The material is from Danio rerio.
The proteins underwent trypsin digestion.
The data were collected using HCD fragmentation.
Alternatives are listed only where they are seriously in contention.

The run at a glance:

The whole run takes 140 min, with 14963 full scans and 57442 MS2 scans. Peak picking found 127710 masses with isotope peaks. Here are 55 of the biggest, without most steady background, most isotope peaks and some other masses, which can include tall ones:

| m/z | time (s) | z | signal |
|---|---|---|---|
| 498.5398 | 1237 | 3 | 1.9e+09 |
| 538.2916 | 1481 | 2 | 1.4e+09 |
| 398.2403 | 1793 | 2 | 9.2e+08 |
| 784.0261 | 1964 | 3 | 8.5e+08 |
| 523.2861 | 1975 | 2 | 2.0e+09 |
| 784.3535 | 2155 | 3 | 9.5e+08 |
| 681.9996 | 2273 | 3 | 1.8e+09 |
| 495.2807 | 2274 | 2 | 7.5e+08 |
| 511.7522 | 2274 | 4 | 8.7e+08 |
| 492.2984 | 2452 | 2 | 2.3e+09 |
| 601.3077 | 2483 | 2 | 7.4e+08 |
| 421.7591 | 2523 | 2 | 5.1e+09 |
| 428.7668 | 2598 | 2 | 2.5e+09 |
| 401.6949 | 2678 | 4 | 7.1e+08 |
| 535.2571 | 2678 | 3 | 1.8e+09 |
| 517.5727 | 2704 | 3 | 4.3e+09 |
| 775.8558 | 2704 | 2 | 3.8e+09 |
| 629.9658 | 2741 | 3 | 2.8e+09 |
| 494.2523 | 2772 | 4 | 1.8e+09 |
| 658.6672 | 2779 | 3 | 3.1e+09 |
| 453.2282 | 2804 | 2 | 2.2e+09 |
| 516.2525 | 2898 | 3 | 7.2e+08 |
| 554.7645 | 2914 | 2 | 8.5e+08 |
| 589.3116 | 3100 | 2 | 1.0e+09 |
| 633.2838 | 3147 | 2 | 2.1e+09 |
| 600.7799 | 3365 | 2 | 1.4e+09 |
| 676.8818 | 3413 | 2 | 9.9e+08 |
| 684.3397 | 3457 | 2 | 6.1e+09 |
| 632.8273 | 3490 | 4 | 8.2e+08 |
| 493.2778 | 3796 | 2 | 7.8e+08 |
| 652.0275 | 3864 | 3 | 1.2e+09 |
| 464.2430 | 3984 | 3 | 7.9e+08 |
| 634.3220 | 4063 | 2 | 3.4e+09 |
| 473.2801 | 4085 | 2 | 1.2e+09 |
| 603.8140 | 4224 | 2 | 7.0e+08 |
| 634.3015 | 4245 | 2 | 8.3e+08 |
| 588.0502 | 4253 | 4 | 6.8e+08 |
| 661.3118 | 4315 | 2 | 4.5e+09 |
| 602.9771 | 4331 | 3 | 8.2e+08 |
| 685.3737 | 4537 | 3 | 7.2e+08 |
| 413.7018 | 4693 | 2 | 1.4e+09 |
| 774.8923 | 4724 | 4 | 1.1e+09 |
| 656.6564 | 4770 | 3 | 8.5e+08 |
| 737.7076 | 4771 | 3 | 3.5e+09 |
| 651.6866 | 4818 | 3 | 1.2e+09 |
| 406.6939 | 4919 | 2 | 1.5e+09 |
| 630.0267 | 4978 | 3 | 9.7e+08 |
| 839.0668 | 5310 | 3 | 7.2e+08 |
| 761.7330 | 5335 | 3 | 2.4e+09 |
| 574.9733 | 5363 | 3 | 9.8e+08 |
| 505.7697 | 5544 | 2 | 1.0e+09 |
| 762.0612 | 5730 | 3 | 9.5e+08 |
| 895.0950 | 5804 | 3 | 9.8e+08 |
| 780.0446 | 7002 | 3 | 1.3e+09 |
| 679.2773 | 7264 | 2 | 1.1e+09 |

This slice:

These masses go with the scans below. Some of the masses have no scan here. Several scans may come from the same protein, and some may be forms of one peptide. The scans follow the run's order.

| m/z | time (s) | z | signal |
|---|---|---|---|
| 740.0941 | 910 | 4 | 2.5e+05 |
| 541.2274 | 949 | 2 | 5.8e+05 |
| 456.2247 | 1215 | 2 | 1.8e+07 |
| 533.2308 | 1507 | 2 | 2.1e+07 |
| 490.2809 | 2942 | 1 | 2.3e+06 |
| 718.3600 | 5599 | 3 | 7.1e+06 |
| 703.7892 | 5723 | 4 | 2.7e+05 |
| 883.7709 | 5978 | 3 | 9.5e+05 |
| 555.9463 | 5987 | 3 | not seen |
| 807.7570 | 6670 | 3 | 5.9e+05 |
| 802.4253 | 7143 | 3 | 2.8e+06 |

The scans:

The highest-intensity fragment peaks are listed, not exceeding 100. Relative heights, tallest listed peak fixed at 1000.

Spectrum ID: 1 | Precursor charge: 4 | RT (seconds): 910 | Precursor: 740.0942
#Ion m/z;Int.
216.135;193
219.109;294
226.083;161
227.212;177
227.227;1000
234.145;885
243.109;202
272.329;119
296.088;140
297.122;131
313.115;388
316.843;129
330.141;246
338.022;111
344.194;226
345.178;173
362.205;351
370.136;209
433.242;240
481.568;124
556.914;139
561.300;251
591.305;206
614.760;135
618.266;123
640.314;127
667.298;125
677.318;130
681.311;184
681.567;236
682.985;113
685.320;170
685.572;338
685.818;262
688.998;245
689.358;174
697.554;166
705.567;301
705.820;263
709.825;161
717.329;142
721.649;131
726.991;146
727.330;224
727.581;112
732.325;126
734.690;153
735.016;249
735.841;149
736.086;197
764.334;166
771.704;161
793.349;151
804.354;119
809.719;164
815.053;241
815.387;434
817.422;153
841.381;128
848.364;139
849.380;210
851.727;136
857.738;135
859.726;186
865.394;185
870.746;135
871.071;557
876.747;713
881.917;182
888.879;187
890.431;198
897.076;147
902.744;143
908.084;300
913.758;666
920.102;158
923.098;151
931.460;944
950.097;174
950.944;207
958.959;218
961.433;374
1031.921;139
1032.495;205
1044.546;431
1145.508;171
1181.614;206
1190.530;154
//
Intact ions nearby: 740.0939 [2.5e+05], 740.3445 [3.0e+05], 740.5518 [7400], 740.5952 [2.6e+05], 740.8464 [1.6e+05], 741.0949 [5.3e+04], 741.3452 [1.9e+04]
Ions assigned: 234.145 [y(2) +SK], 362.205 [y(3) +Q], 433.242 [y(4) +A], 561.300 [y(5) +Q], 689.358 [y(6) +Q], 817.422 [y(7) +Q], 931.460 [y(8) +N], 1044.546 [y(9) +L], 1181.614 [y(10) +H], 591.305 [y(10)²⁺], 890.431 [y(15)²⁺], 958.959 [y(16)²⁺ +H], 1032.495 [y(17)²⁺ +F], 815.053 [y(20)³⁺ +NQH], 857.738 [y(21)³⁺ +Q], 876.747 [y(22)³⁺ +G], 330.141 [b(3) +SNQ], 888.879 [b(15)²⁺], 216.135 [y(2)-H2O], 344.194 [y(3)-H2O], 881.917 [y(15)-NH3²⁺], 313.115 [b(3)-NH3], 370.136 [b(4)-NH3], 1190.530 [b(20)-NH3²⁺], 735.841 [parent-NH3⁴⁺], 736.086 [parent-NH3⁴⁺ M+1], 815.387 [y(20)³⁺ M+1]
Peptide call: SNQGQNQHFHNQNQNHLNQQQAQSK - 0.99

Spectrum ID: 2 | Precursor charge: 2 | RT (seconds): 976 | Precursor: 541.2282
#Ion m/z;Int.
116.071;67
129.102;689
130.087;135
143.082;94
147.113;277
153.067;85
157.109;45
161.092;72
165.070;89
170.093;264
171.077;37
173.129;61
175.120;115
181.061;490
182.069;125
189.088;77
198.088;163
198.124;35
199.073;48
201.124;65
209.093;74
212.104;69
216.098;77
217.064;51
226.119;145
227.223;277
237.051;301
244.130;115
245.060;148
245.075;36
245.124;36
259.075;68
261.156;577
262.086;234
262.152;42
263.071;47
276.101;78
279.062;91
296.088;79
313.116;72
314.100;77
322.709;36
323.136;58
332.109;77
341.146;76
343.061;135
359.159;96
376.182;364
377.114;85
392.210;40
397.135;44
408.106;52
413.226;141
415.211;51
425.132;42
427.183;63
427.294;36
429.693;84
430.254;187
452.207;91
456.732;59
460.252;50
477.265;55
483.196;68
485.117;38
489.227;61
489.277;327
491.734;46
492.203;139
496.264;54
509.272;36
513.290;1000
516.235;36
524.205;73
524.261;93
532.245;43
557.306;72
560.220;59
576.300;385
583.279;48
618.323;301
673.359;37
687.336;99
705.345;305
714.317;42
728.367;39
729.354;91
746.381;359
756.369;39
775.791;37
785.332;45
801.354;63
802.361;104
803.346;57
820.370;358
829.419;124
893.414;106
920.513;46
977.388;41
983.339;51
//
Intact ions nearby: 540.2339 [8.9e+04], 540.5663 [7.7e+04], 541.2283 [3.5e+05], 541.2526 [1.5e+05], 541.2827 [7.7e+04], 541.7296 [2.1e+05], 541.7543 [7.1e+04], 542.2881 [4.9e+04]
Ions assigned: 147.113 [y(1) +K], 261.156 [y(2) +N], 376.182 [y(3) +D], 576.300 [y(5) +SI], 705.345 [y(6) +E], 820.370 [y(7) +D], 262.086 [b(2) +NM[Oxidation]], 377.114 [b(3) +D], 129.102 [y(1)-H2O], 130.087 [y(1)-NH3], 244.130 [y(2)-NH3], 359.159 [y(3)-NH3], 687.336 [y(6)-H2O], 802.361 [y(7)-H2O], 803.346 [y(7)-NH3], 198.088 [b(2)-CH4SO], 245.060 [b(2)-NH3], 313.116 [b(3)-CH4SO], 314.100 [internal-DES-H2O], 332.109 [internal-DES]
Peptide call: NM[Oxidation]DESIDNK - 0.99

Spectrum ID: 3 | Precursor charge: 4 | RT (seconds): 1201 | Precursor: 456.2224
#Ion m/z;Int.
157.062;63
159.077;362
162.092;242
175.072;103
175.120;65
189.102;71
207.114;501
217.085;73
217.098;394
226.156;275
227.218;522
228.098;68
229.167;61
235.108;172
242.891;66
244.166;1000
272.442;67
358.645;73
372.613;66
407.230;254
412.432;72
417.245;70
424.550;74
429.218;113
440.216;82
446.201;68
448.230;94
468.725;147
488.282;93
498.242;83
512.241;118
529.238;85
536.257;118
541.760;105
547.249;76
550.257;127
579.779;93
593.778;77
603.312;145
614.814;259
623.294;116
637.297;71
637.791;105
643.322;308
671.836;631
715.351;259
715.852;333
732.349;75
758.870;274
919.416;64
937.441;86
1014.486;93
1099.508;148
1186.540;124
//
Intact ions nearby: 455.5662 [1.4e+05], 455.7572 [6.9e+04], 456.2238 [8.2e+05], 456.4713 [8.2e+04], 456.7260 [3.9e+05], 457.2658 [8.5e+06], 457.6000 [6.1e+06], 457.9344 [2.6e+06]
Ions assigned: 244.166 [y(2) +PK], 407.230 [y(3) +Y], 614.814 [y(12)²⁺], 643.322 [y(13)²⁺ +G], 429.218 [y(13)³⁺], 671.836 [y(14)²⁺ +G], 448.230 [y(14)³⁺], 715.351 [y(15)²⁺ +S], 758.870 [y(16)²⁺ +S], 235.108 [b(2) +FS], 226.156 [y(2)-H2O], 217.098 [b(2)-H2O], 207.114 [a(2)], 157.062 [internal-SS-H2O], 159.077 [internal-SA], 175.072 [internal-SS], 715.852 [y(15)²⁺ M+1]
Peptide call: FSASSGGGGGRGATQHYPK - 0.90

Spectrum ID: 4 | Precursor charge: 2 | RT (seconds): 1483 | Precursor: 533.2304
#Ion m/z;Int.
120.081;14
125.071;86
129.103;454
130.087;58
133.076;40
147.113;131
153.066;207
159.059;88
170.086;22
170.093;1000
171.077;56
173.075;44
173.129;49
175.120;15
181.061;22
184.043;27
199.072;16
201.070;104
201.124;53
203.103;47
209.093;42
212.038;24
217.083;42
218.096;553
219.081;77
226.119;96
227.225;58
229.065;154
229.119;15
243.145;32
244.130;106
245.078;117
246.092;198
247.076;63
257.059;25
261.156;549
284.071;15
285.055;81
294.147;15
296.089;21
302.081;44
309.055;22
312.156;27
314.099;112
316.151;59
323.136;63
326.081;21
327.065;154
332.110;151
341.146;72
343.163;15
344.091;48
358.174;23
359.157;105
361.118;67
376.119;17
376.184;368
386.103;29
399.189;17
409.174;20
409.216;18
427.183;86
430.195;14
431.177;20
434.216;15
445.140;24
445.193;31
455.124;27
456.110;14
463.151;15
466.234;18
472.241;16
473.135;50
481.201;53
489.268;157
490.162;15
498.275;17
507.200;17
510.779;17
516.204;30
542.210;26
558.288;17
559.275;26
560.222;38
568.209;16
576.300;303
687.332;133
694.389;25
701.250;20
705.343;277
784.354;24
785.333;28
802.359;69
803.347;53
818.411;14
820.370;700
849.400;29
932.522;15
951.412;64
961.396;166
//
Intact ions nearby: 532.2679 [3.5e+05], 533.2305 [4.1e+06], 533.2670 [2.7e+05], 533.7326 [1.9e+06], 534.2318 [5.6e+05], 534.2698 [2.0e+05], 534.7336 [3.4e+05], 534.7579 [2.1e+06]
Relative to scan 2, the neutral mass is about 16.00 Da lighter. Recurring here: scan 2's y(1), y(2), y(3), y(5), y(6) and y(7). Shifted by that mass: scan 2's b(2) to 246.092, b(3) to 361.118.
Ions assigned: 147.113 [y(1) +K], 261.156 [y(2) +N], 376.184 [y(3) +D], 489.268 [y(4) +I], 576.300 [y(5) +S], 705.343 [y(6) +E], 820.370 [y(7) +D], 951.412 [y(8) +M], 246.092 [b(2) +NM], 361.118 [b(3) +D], 490.162 [b(4) +E], 129.103 [y(1)-H2O], 130.087 [y(1)-NH3], 243.145 [y(2)-H2O], 244.130 [y(2)-NH3], 358.174 [y(3)-H2O], 359.157 [y(3)-NH3], 472.241 [y(4)-NH3], 558.288 [y(5)-H2O], 559.275 [y(5)-NH3], 687.332 [y(6)-H2O], 802.359 [y(7)-H2O], 803.347 [y(7)-NH3], 229.065 [b(2)-NH3], 344.091 [b(3)-NH3], 473.135 [b(4)-NH3], 218.096 [a(2)], 173.129 [internal-SI-CO], 199.072 [internal-ES-H2O], 201.124 [internal-SI], 217.083 [internal-ES], 219.081 [internal-MD-CO], 229.119 [internal-ID], 245.078 [internal-DE], 247.076 [internal-MD], 314.099 [internal-DES-H2O], 316.151 [internal-SID], 332.110 [internal-DES], 343.163 [internal-IDN], 376.119 [internal-MDE], 430.195 [internal-SIDN], 445.193 [internal-DESI], 463.151 [internal-MDES]
Peptide call: NMDESIDNK - 0.99

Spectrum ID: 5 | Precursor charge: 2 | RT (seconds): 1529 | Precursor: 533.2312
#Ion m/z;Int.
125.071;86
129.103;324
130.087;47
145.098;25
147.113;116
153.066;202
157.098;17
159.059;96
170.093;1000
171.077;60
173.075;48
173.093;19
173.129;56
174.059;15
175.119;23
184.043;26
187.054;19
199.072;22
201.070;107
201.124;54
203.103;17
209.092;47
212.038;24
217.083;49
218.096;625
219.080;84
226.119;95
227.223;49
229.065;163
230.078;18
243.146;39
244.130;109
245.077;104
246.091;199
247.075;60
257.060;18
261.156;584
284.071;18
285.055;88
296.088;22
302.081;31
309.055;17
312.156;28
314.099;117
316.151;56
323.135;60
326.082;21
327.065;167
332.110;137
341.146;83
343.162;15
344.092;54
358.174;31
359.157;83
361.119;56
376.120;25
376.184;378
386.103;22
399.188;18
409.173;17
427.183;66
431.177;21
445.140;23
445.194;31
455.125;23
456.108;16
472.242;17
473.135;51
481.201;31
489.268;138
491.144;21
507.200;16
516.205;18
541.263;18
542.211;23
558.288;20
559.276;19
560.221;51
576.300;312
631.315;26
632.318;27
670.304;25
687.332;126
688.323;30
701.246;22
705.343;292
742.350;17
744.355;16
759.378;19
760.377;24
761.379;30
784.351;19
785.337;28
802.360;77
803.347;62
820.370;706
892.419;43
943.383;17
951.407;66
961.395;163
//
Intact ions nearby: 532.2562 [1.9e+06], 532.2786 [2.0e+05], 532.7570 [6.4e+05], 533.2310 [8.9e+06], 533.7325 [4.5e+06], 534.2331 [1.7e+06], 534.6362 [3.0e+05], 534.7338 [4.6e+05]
Same precursor as scan 4. Recurring here: that scan's y(1), y(2), y(3), y(4), y(5), y(6), y(7) and y(8).
Ions assigned: 147.113 [y(1) +K], 261.156 [y(2) +N], 376.184 [y(3) +D], 489.268 [y(4) +I], 576.300 [y(5) +S], 705.343 [y(6) +E], 820.370 [y(7) +D], 951.407 [y(8) +M], 246.091 [b(2) +NM], 361.119 [b(3) +D], 129.103 [y(1)-H2O], 130.087 [y(1)-NH3], 243.146 [y(2)-H2O], 244.130 [y(2)-NH3], 358.174 [y(3)-H2O], 359.157 [y(3)-NH3], 472.242 [y(4)-NH3], 558.288 [y(5)-H2O], 559.276 [y(5)-NH3], 687.332 [y(6)-H2O], 688.323 [y(6)-NH3], 802.360 [y(7)-H2O], 803.347 [y(7)-NH3], 229.065 [b(2)-NH3], 344.092 [b(3)-NH3], 473.135 [b(4)-NH3], 218.096 [a(2)], 173.129 [internal-SI-CO], 199.072 [internal-ES-H2O], 201.124 [internal-SI], 217.083 [internal-ES], 219.080 [internal-MD-CO], 230.078 [internal-DN], 245.077 [internal-DE], 247.075 [internal-MD], 314.099 [internal-DES-H2O], 316.151 [internal-SID], 332.110 [internal-DES], 343.162 [internal-IDN], 376.120 [internal-MDE], 445.194 [internal-DESI]
Peptide call: NMDESIDNK - 0.99

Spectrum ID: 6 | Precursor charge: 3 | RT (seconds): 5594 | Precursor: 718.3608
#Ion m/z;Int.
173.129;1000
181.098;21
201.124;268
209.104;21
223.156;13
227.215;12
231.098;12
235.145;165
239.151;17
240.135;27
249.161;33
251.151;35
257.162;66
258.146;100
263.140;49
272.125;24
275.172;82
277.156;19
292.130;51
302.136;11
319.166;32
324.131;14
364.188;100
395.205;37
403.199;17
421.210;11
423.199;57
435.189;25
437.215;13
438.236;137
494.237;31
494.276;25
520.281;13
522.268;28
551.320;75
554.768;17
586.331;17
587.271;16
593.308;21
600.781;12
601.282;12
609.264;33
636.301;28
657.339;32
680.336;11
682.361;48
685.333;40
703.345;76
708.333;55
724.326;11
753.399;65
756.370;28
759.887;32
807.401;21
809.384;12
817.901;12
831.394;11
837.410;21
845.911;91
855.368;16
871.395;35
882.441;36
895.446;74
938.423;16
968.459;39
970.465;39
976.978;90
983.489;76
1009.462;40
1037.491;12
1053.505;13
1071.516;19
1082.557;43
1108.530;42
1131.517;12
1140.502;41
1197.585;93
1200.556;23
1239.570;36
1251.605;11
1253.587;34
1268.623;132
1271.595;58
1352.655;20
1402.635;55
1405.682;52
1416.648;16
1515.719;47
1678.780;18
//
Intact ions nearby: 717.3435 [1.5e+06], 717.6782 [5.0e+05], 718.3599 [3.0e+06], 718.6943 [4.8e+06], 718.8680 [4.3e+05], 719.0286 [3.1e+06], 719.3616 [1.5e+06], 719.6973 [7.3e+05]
Ions assigned: 275.172 [y(2) +QK], 438.236 [y(3) +Y], 551.320 [y(4) +L], 682.361 [y(5) +M], 753.399 [y(6) +A], 882.441 [y(7) +E], 983.489 [y(8) +T], 1082.557 [y(9) +V], 1197.585 [y(10) +D], 1268.623 [y(11) +A], 1405.682 [y(12) +H], 703.345 [y(12)²⁺], 759.887 [y(13)²⁺ +L], 845.911 [y(15)²⁺ +GD], 895.446 [y(16)²⁺ +V], 976.978 [y(17)²⁺ +Y], 201.124 [b(2) +SL], 364.188 [b(3) +Y], 520.281 [b(5) +VG], 1071.516 [b(10)], 257.162 [y(2)-H2O], 258.146 [y(2)-NH3], 421.210 [y(3)-NH3], 1251.605 [y(11)-NH3], 968.459 [y(17)-NH3²⁺], 1053.505 [b(10)-H2O], 173.129 [a(2)], 209.104 [internal-HA], 223.156 [internal-LH-CO], 231.098 [internal-TE], 235.145 [internal-YV-CO], 249.161 [internal-LY-CO], 251.151 [internal-LH], 263.140 [internal-YV], 272.125 [internal-VGD], 277.156 [internal-LY], 292.130 [internal-YQ], 302.136 [internal-TEA], 324.131 [internal-HAD], 423.199 [internal-GDLH], 435.189 [internal-YVGD], 437.215 [internal-DLHA]
Peptide call: SLYVGDLHADVTEAMLYQK - 0.99

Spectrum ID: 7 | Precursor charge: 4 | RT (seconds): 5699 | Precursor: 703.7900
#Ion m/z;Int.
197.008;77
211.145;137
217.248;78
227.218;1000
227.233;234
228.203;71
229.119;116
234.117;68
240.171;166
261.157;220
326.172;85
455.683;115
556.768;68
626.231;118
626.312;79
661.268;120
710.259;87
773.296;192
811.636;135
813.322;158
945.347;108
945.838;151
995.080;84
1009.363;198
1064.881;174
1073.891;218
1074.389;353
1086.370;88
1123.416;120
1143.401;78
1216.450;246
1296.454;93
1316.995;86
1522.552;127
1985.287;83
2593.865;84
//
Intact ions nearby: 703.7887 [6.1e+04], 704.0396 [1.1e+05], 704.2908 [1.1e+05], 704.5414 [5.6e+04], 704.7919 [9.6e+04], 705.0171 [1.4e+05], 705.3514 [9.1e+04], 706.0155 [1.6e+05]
Ions assigned: 261.157 [y(2) +NK], 626.231 [y(5) +TC[+45.9877]D], 773.296 [y(6) +F], 455.683 [y(7)²⁺ +H], 813.322 [y(13)²⁺], 945.347 [y(15)²⁺ +C[+45.9877]D], 1009.363 [y(16)²⁺ +Q], 1073.891 [y(17)²⁺ +E], 1123.416 [y(18)²⁺ +V], 1216.450 [y(20)²⁺ +DA], 661.268 [y(22)⁴⁺ +PI], 1064.881 [y(17)-H2O²⁺], 240.171 [a(3)], 326.172 [internal-PID], 1074.389 [y(17)²⁺ M+1]
Peptide call: IGPIDAVEQC[+45.9877]DRPC[+45.9877]SPEHFTC[+45.9877]DNK - 0.90

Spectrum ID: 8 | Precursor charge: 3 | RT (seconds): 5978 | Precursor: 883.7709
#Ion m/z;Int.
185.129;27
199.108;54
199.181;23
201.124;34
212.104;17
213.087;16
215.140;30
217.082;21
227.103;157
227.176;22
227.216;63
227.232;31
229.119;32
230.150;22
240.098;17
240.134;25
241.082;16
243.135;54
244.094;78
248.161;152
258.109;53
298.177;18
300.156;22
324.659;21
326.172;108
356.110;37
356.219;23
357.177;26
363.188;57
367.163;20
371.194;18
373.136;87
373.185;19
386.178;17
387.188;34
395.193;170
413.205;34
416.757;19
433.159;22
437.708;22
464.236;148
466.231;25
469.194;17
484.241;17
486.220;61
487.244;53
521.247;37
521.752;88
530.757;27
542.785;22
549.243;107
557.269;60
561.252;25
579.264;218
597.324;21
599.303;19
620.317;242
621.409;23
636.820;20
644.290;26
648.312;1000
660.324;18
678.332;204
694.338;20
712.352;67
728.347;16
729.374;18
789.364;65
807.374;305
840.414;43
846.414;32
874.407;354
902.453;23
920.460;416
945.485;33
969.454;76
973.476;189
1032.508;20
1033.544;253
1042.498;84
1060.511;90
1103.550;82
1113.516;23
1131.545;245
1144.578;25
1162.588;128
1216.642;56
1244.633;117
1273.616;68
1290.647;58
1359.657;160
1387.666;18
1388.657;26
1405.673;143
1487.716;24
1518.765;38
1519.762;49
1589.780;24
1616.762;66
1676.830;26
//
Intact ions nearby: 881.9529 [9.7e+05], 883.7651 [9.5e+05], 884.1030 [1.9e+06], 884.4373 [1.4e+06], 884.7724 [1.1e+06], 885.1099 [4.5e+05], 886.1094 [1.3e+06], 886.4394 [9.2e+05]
Ions assigned: 248.161 [y(2) +TK], 363.188 [y(3) +D], 464.236 [y(4) +T], 579.264 [y(5) +D], 678.332 [y(6) +V], 807.374 [y(7) +E], 920.460 [y(8) +I], 1033.544 [y(9) +I], 1162.588 [y(10) +E], 1290.647 [y(11) +Q], 1405.673 [y(12) +D], 1518.765 [y(13) +L], 1676.830 [y(15) +SA], 386.178 [b(3) +RDN], 549.243 [b(4) +Y], 648.312 [b(5) +V], 324.659 [b(5)²⁺], 373.185 [b(6)²⁺ +P], 874.407 [b(7) +E], 437.708 [b(7)²⁺], 973.476 [b(8) +V], 487.244 [b(8)²⁺], 1060.511 [b(9) +S], 530.757 [b(9)²⁺], 1131.545 [b(10) +A], 1244.633 [b(11) +L], 1359.657 [b(12) +D], 1487.716 [b(13) +Q], 1616.762 [b(14) +E], 230.150 [y(2)-H2O], 561.252 [y(5)-H2O], 660.324 [y(6)-H2O], 789.364 [y(7)-H2O], 902.453 [y(8)-H2O], 1144.578 [y(10)-H2O], 1273.616 [y(11)-NH3], 636.820 [y(11)-H2O²⁺], 1387.666 [y(12)-H2O], 1388.657 [y(12)-NH3], 694.338 [y(12)-H2O²⁺], 1042.498 [b(9)-H2O], 521.752 [b(9)-H2O²⁺], 557.269 [b(10)-H2O²⁺], 521.247 [a(4)], 620.317 [a(5)], 846.414 [a(7)], 945.485 [a(8)], 1032.508 [a(9)], 1103.550 [a(10)], 1216.642 [a(11)], 185.129 [internal-AL], 199.108 [internal-PE-CO], 199.181 [internal-II-CO], 201.124 [internal-EV-CO], 215.140 [internal-EI-CO], 217.082 [internal-DT], 227.103 [internal-PE], 227.176 [internal-II], 229.119 [internal-EV], 240.098 [internal-QE-H2O], 243.135 [internal-EI], 244.094 [internal-DQ], 258.109 [internal-QE], 300.156 [internal-ALD], 326.172 [internal-VPE], 356.219 [internal-EII], 357.177 [internal-LDQ], 371.194 [internal-QEI], 373.136 [internal-DQE], 387.188 [internal-EVSA], 413.205 [internal-PEVS], 433.159 [internal-DTDT], 484.241 [internal-PEVSA], 486.220 [internal-LDQE], 597.324 [internal-PEVSAL], 1519.762 [y(13) M+1]
Peptide call: RDNYVPEVSALDQEIIEVDTDTK - 0.99

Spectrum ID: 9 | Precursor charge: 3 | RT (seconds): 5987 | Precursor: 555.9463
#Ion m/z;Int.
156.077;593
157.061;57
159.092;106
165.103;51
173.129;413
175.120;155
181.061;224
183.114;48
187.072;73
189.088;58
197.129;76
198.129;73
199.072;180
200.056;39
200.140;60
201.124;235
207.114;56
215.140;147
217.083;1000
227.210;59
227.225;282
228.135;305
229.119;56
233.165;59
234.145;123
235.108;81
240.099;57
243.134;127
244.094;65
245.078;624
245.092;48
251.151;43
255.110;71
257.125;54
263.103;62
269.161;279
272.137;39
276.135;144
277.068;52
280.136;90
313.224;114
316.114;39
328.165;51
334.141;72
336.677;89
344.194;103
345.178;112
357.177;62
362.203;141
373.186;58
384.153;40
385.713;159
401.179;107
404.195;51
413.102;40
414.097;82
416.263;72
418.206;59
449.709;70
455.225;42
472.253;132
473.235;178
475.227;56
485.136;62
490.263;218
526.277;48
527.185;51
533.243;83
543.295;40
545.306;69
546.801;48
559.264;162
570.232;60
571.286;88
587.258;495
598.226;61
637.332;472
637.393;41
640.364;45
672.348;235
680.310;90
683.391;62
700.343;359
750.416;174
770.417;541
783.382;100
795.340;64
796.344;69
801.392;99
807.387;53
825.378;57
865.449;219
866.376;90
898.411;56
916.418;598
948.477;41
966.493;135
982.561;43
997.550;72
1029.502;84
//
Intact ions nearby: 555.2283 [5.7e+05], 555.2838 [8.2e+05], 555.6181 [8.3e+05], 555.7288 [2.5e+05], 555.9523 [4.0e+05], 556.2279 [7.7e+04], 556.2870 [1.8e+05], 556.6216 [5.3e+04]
Ions assigned: 234.145 [y(2) +SK], 362.203 [y(3) +Q], 490.263 [y(4) +Q], 637.332 [y(5) +F], 750.416 [y(6) +L], 865.449 [y(7) +D], 966.493 [y(8) +T], 272.137 [b(2) +DR], 401.179 [b(3) +E], 587.258 [b(4) +W], 700.343 [b(5) +L], 801.392 [b(6) +T], 916.418 [b(7) +D], 1029.502 [b(8) +L], 344.194 [y(3)-H2O], 345.178 [y(3)-NH3], 472.253 [y(4)-H2O], 473.235 [y(4)-NH3], 948.477 [y(8)-H2O], 255.110 [b(2)-NH3], 384.153 [b(3)-NH3], 570.232 [b(4)-NH3], 783.382 [b(6)-H2O], 898.411 [b(7)-H2O], 449.709 [b(7)-H2O²⁺], 373.186 [a(3)], 559.264 [a(4)], 672.348 [a(5)], 404.195 [internal-FQQ], 159.092 [immonium W]
Peptide call: DREWLTDLFQQSK - 0.99

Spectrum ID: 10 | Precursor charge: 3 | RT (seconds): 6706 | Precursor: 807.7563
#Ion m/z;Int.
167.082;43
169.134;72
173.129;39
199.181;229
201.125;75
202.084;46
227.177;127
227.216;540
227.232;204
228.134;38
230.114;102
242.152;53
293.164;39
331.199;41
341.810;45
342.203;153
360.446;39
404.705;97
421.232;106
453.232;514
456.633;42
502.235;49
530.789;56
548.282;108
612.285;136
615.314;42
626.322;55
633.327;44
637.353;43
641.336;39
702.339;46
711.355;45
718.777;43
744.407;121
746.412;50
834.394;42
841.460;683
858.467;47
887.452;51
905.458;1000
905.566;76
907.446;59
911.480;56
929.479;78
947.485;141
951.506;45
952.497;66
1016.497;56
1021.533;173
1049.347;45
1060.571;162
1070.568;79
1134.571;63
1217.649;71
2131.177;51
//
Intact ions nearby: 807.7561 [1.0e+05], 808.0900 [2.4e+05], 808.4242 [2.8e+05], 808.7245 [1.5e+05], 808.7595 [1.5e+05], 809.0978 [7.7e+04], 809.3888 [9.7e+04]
Ions assigned: 612.285 [y(5)], 711.355 [y(6) +V], 404.705 [y(7)²⁺ +P], 905.458 [y(8) +P], 453.232 [y(8)²⁺], 1134.571 [y(10) +TQ], 227.177 [b(2) +LL], 342.203 [b(3) +D], 633.327 [b(6) +FGS], 746.412 [b(7) +L], 947.485 [b(9) +SN], 1060.571 [b(10) +L], 548.282 [y(5)-CH4SO], 744.407 [y(7)-CH4SO], 841.460 [y(8)-CH4SO], 421.232 [y(8)-CH4SO²⁺], 1016.497 [y(9)-NH3], 1070.568 [y(10)-CH4SO], 615.314 [b(6)-H2O], 929.479 [b(9)-H2O], 199.181 [a(2)], 173.129 [internal-SL-CO], 201.125 [internal-SL], 202.084 [internal-SN], 228.134 [internal-NL], 230.114 [internal-TQ], 242.152 [internal-LQ]
Peptide call: LLDFGSLSNLQVTQPPVGM[Oxidation]NFK - 0.99

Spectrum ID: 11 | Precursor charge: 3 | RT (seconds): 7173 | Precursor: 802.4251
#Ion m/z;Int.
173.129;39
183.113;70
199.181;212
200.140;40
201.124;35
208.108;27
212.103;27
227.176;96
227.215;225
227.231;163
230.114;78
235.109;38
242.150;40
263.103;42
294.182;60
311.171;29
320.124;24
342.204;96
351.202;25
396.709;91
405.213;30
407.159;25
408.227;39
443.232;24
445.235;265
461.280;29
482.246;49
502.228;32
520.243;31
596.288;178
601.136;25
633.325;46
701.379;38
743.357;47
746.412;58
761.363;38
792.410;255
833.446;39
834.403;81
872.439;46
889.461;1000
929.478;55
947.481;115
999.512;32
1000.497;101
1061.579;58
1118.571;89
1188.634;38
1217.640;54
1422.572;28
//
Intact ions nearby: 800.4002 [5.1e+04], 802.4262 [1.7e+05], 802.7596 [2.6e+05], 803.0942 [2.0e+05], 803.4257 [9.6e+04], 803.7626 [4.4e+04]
Relative to scan 10, this peptide measures about 15.99 Da lighter. Shared peaks include scan 10's b(2), b(3), b(6), b(7) and b(9). Moved by the same mass, divided by the ion's charge: scan 10's y(5) to 596.288, y(7)²⁺ to 396.709, y(8) to 889.461, y(8)²⁺ to 445.235, y(10) to 1118.571.
Ions assigned: 294.182 [y(2) +FK], 408.227 [y(3) +N], 596.288 [y(5) +GM], 792.410 [y(7) +PV], 396.709 [y(7)²⁺], 889.461 [y(8) +P], 445.235 [y(8)²⁺], 1118.571 [y(10) +TQ], 1217.640 [y(11) +V], 227.176 [b(2) +LL], 342.204 [b(3) +D], 633.325 [b(6) +FGS], 746.412 [b(7) +L], 833.446 [b(8) +S], 947.481 [b(9) +N], 1188.634 [b(11) +LQ], 872.439 [y(8)-NH3], 1000.497 [y(9)-NH3], 929.478 [b(9)-H2O], 199.181 [a(2)], 173.129 [internal-SL-CO], 183.113 [internal-SL-H2O], 201.124 [internal-SL], 212.103 [internal-TQ-H2O], 230.114 [internal-TQ], 235.109 [internal-DF-CO], 242.150 [internal-LQ], 263.103 [internal-DF], 320.124 [internal-DFG], 351.202 [internal-PPVG], 405.213 [internal-FGSL], 407.159 [internal-DFGS], 482.246 [internal-PPVGM]
Peptide call: LLDFGSLSNLQVTQPPVGMNFK - 0.99

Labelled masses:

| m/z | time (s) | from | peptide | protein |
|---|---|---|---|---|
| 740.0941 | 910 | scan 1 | SNQGQNQHFHNQNQNHLNQQQAQSK | eif4g2b |
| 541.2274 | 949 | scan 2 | NM[Oxidation]DESIDNK | pabpc1l |
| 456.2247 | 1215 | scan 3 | FSASSGGGGGRGATQHYPK | a variant or close relative of eif4g2b |
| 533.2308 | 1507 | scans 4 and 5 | NMDESIDNK | pabpc1l |
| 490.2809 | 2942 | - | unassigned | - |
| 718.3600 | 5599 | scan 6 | SLYVGDLHADVTEAMLYQK | pabpc1l |
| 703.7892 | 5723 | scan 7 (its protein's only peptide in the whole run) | IGPIDAVEQC[+45.9877]DRPC[+45.9877]SPEHFTC[+45.9877]DNK | spint1a (rests on one peptide) |
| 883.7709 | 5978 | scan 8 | RDNYVPEVSALDQEIIEVDTDTK | Small ribosomal subunit protein eS17 (Q5BJA1) |
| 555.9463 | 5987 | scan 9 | DREWLTDLFQQSK | eif4g2b |
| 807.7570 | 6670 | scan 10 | LLDFGSLSNLQVTQPPVGM[Oxidation]NFK | Small ribosomal subunit protein eS17 (Q5BJA1) |
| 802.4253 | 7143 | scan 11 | LLDFGSLSNLQVTQPPVGMNFK | Small ribosomal subunit protein eS17 (Q5BJA1) |

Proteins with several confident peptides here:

- Scans 1, 3 and 9: 3 peptides of Eukaryotic translation initiation factor 4 gamma 2 (eif4g2b, A0A8M1N4J3) or of its close relatives.
- Scans 2, 4, 5 and 6: 2 peptides of Polyadenylate-binding protein 1-like isoform X1 (pabpc1l, A0AC58G6B4). These scans cover residues 12-30 and 105-113 of its 620 residues.
- Scans 8, 10 and 11: 2 peptides of Small ribosomal subunit protein eS17 (zgc:114188, Q5BJA1). These scans cover residues 81-103 and 108-129 of its 134 residues.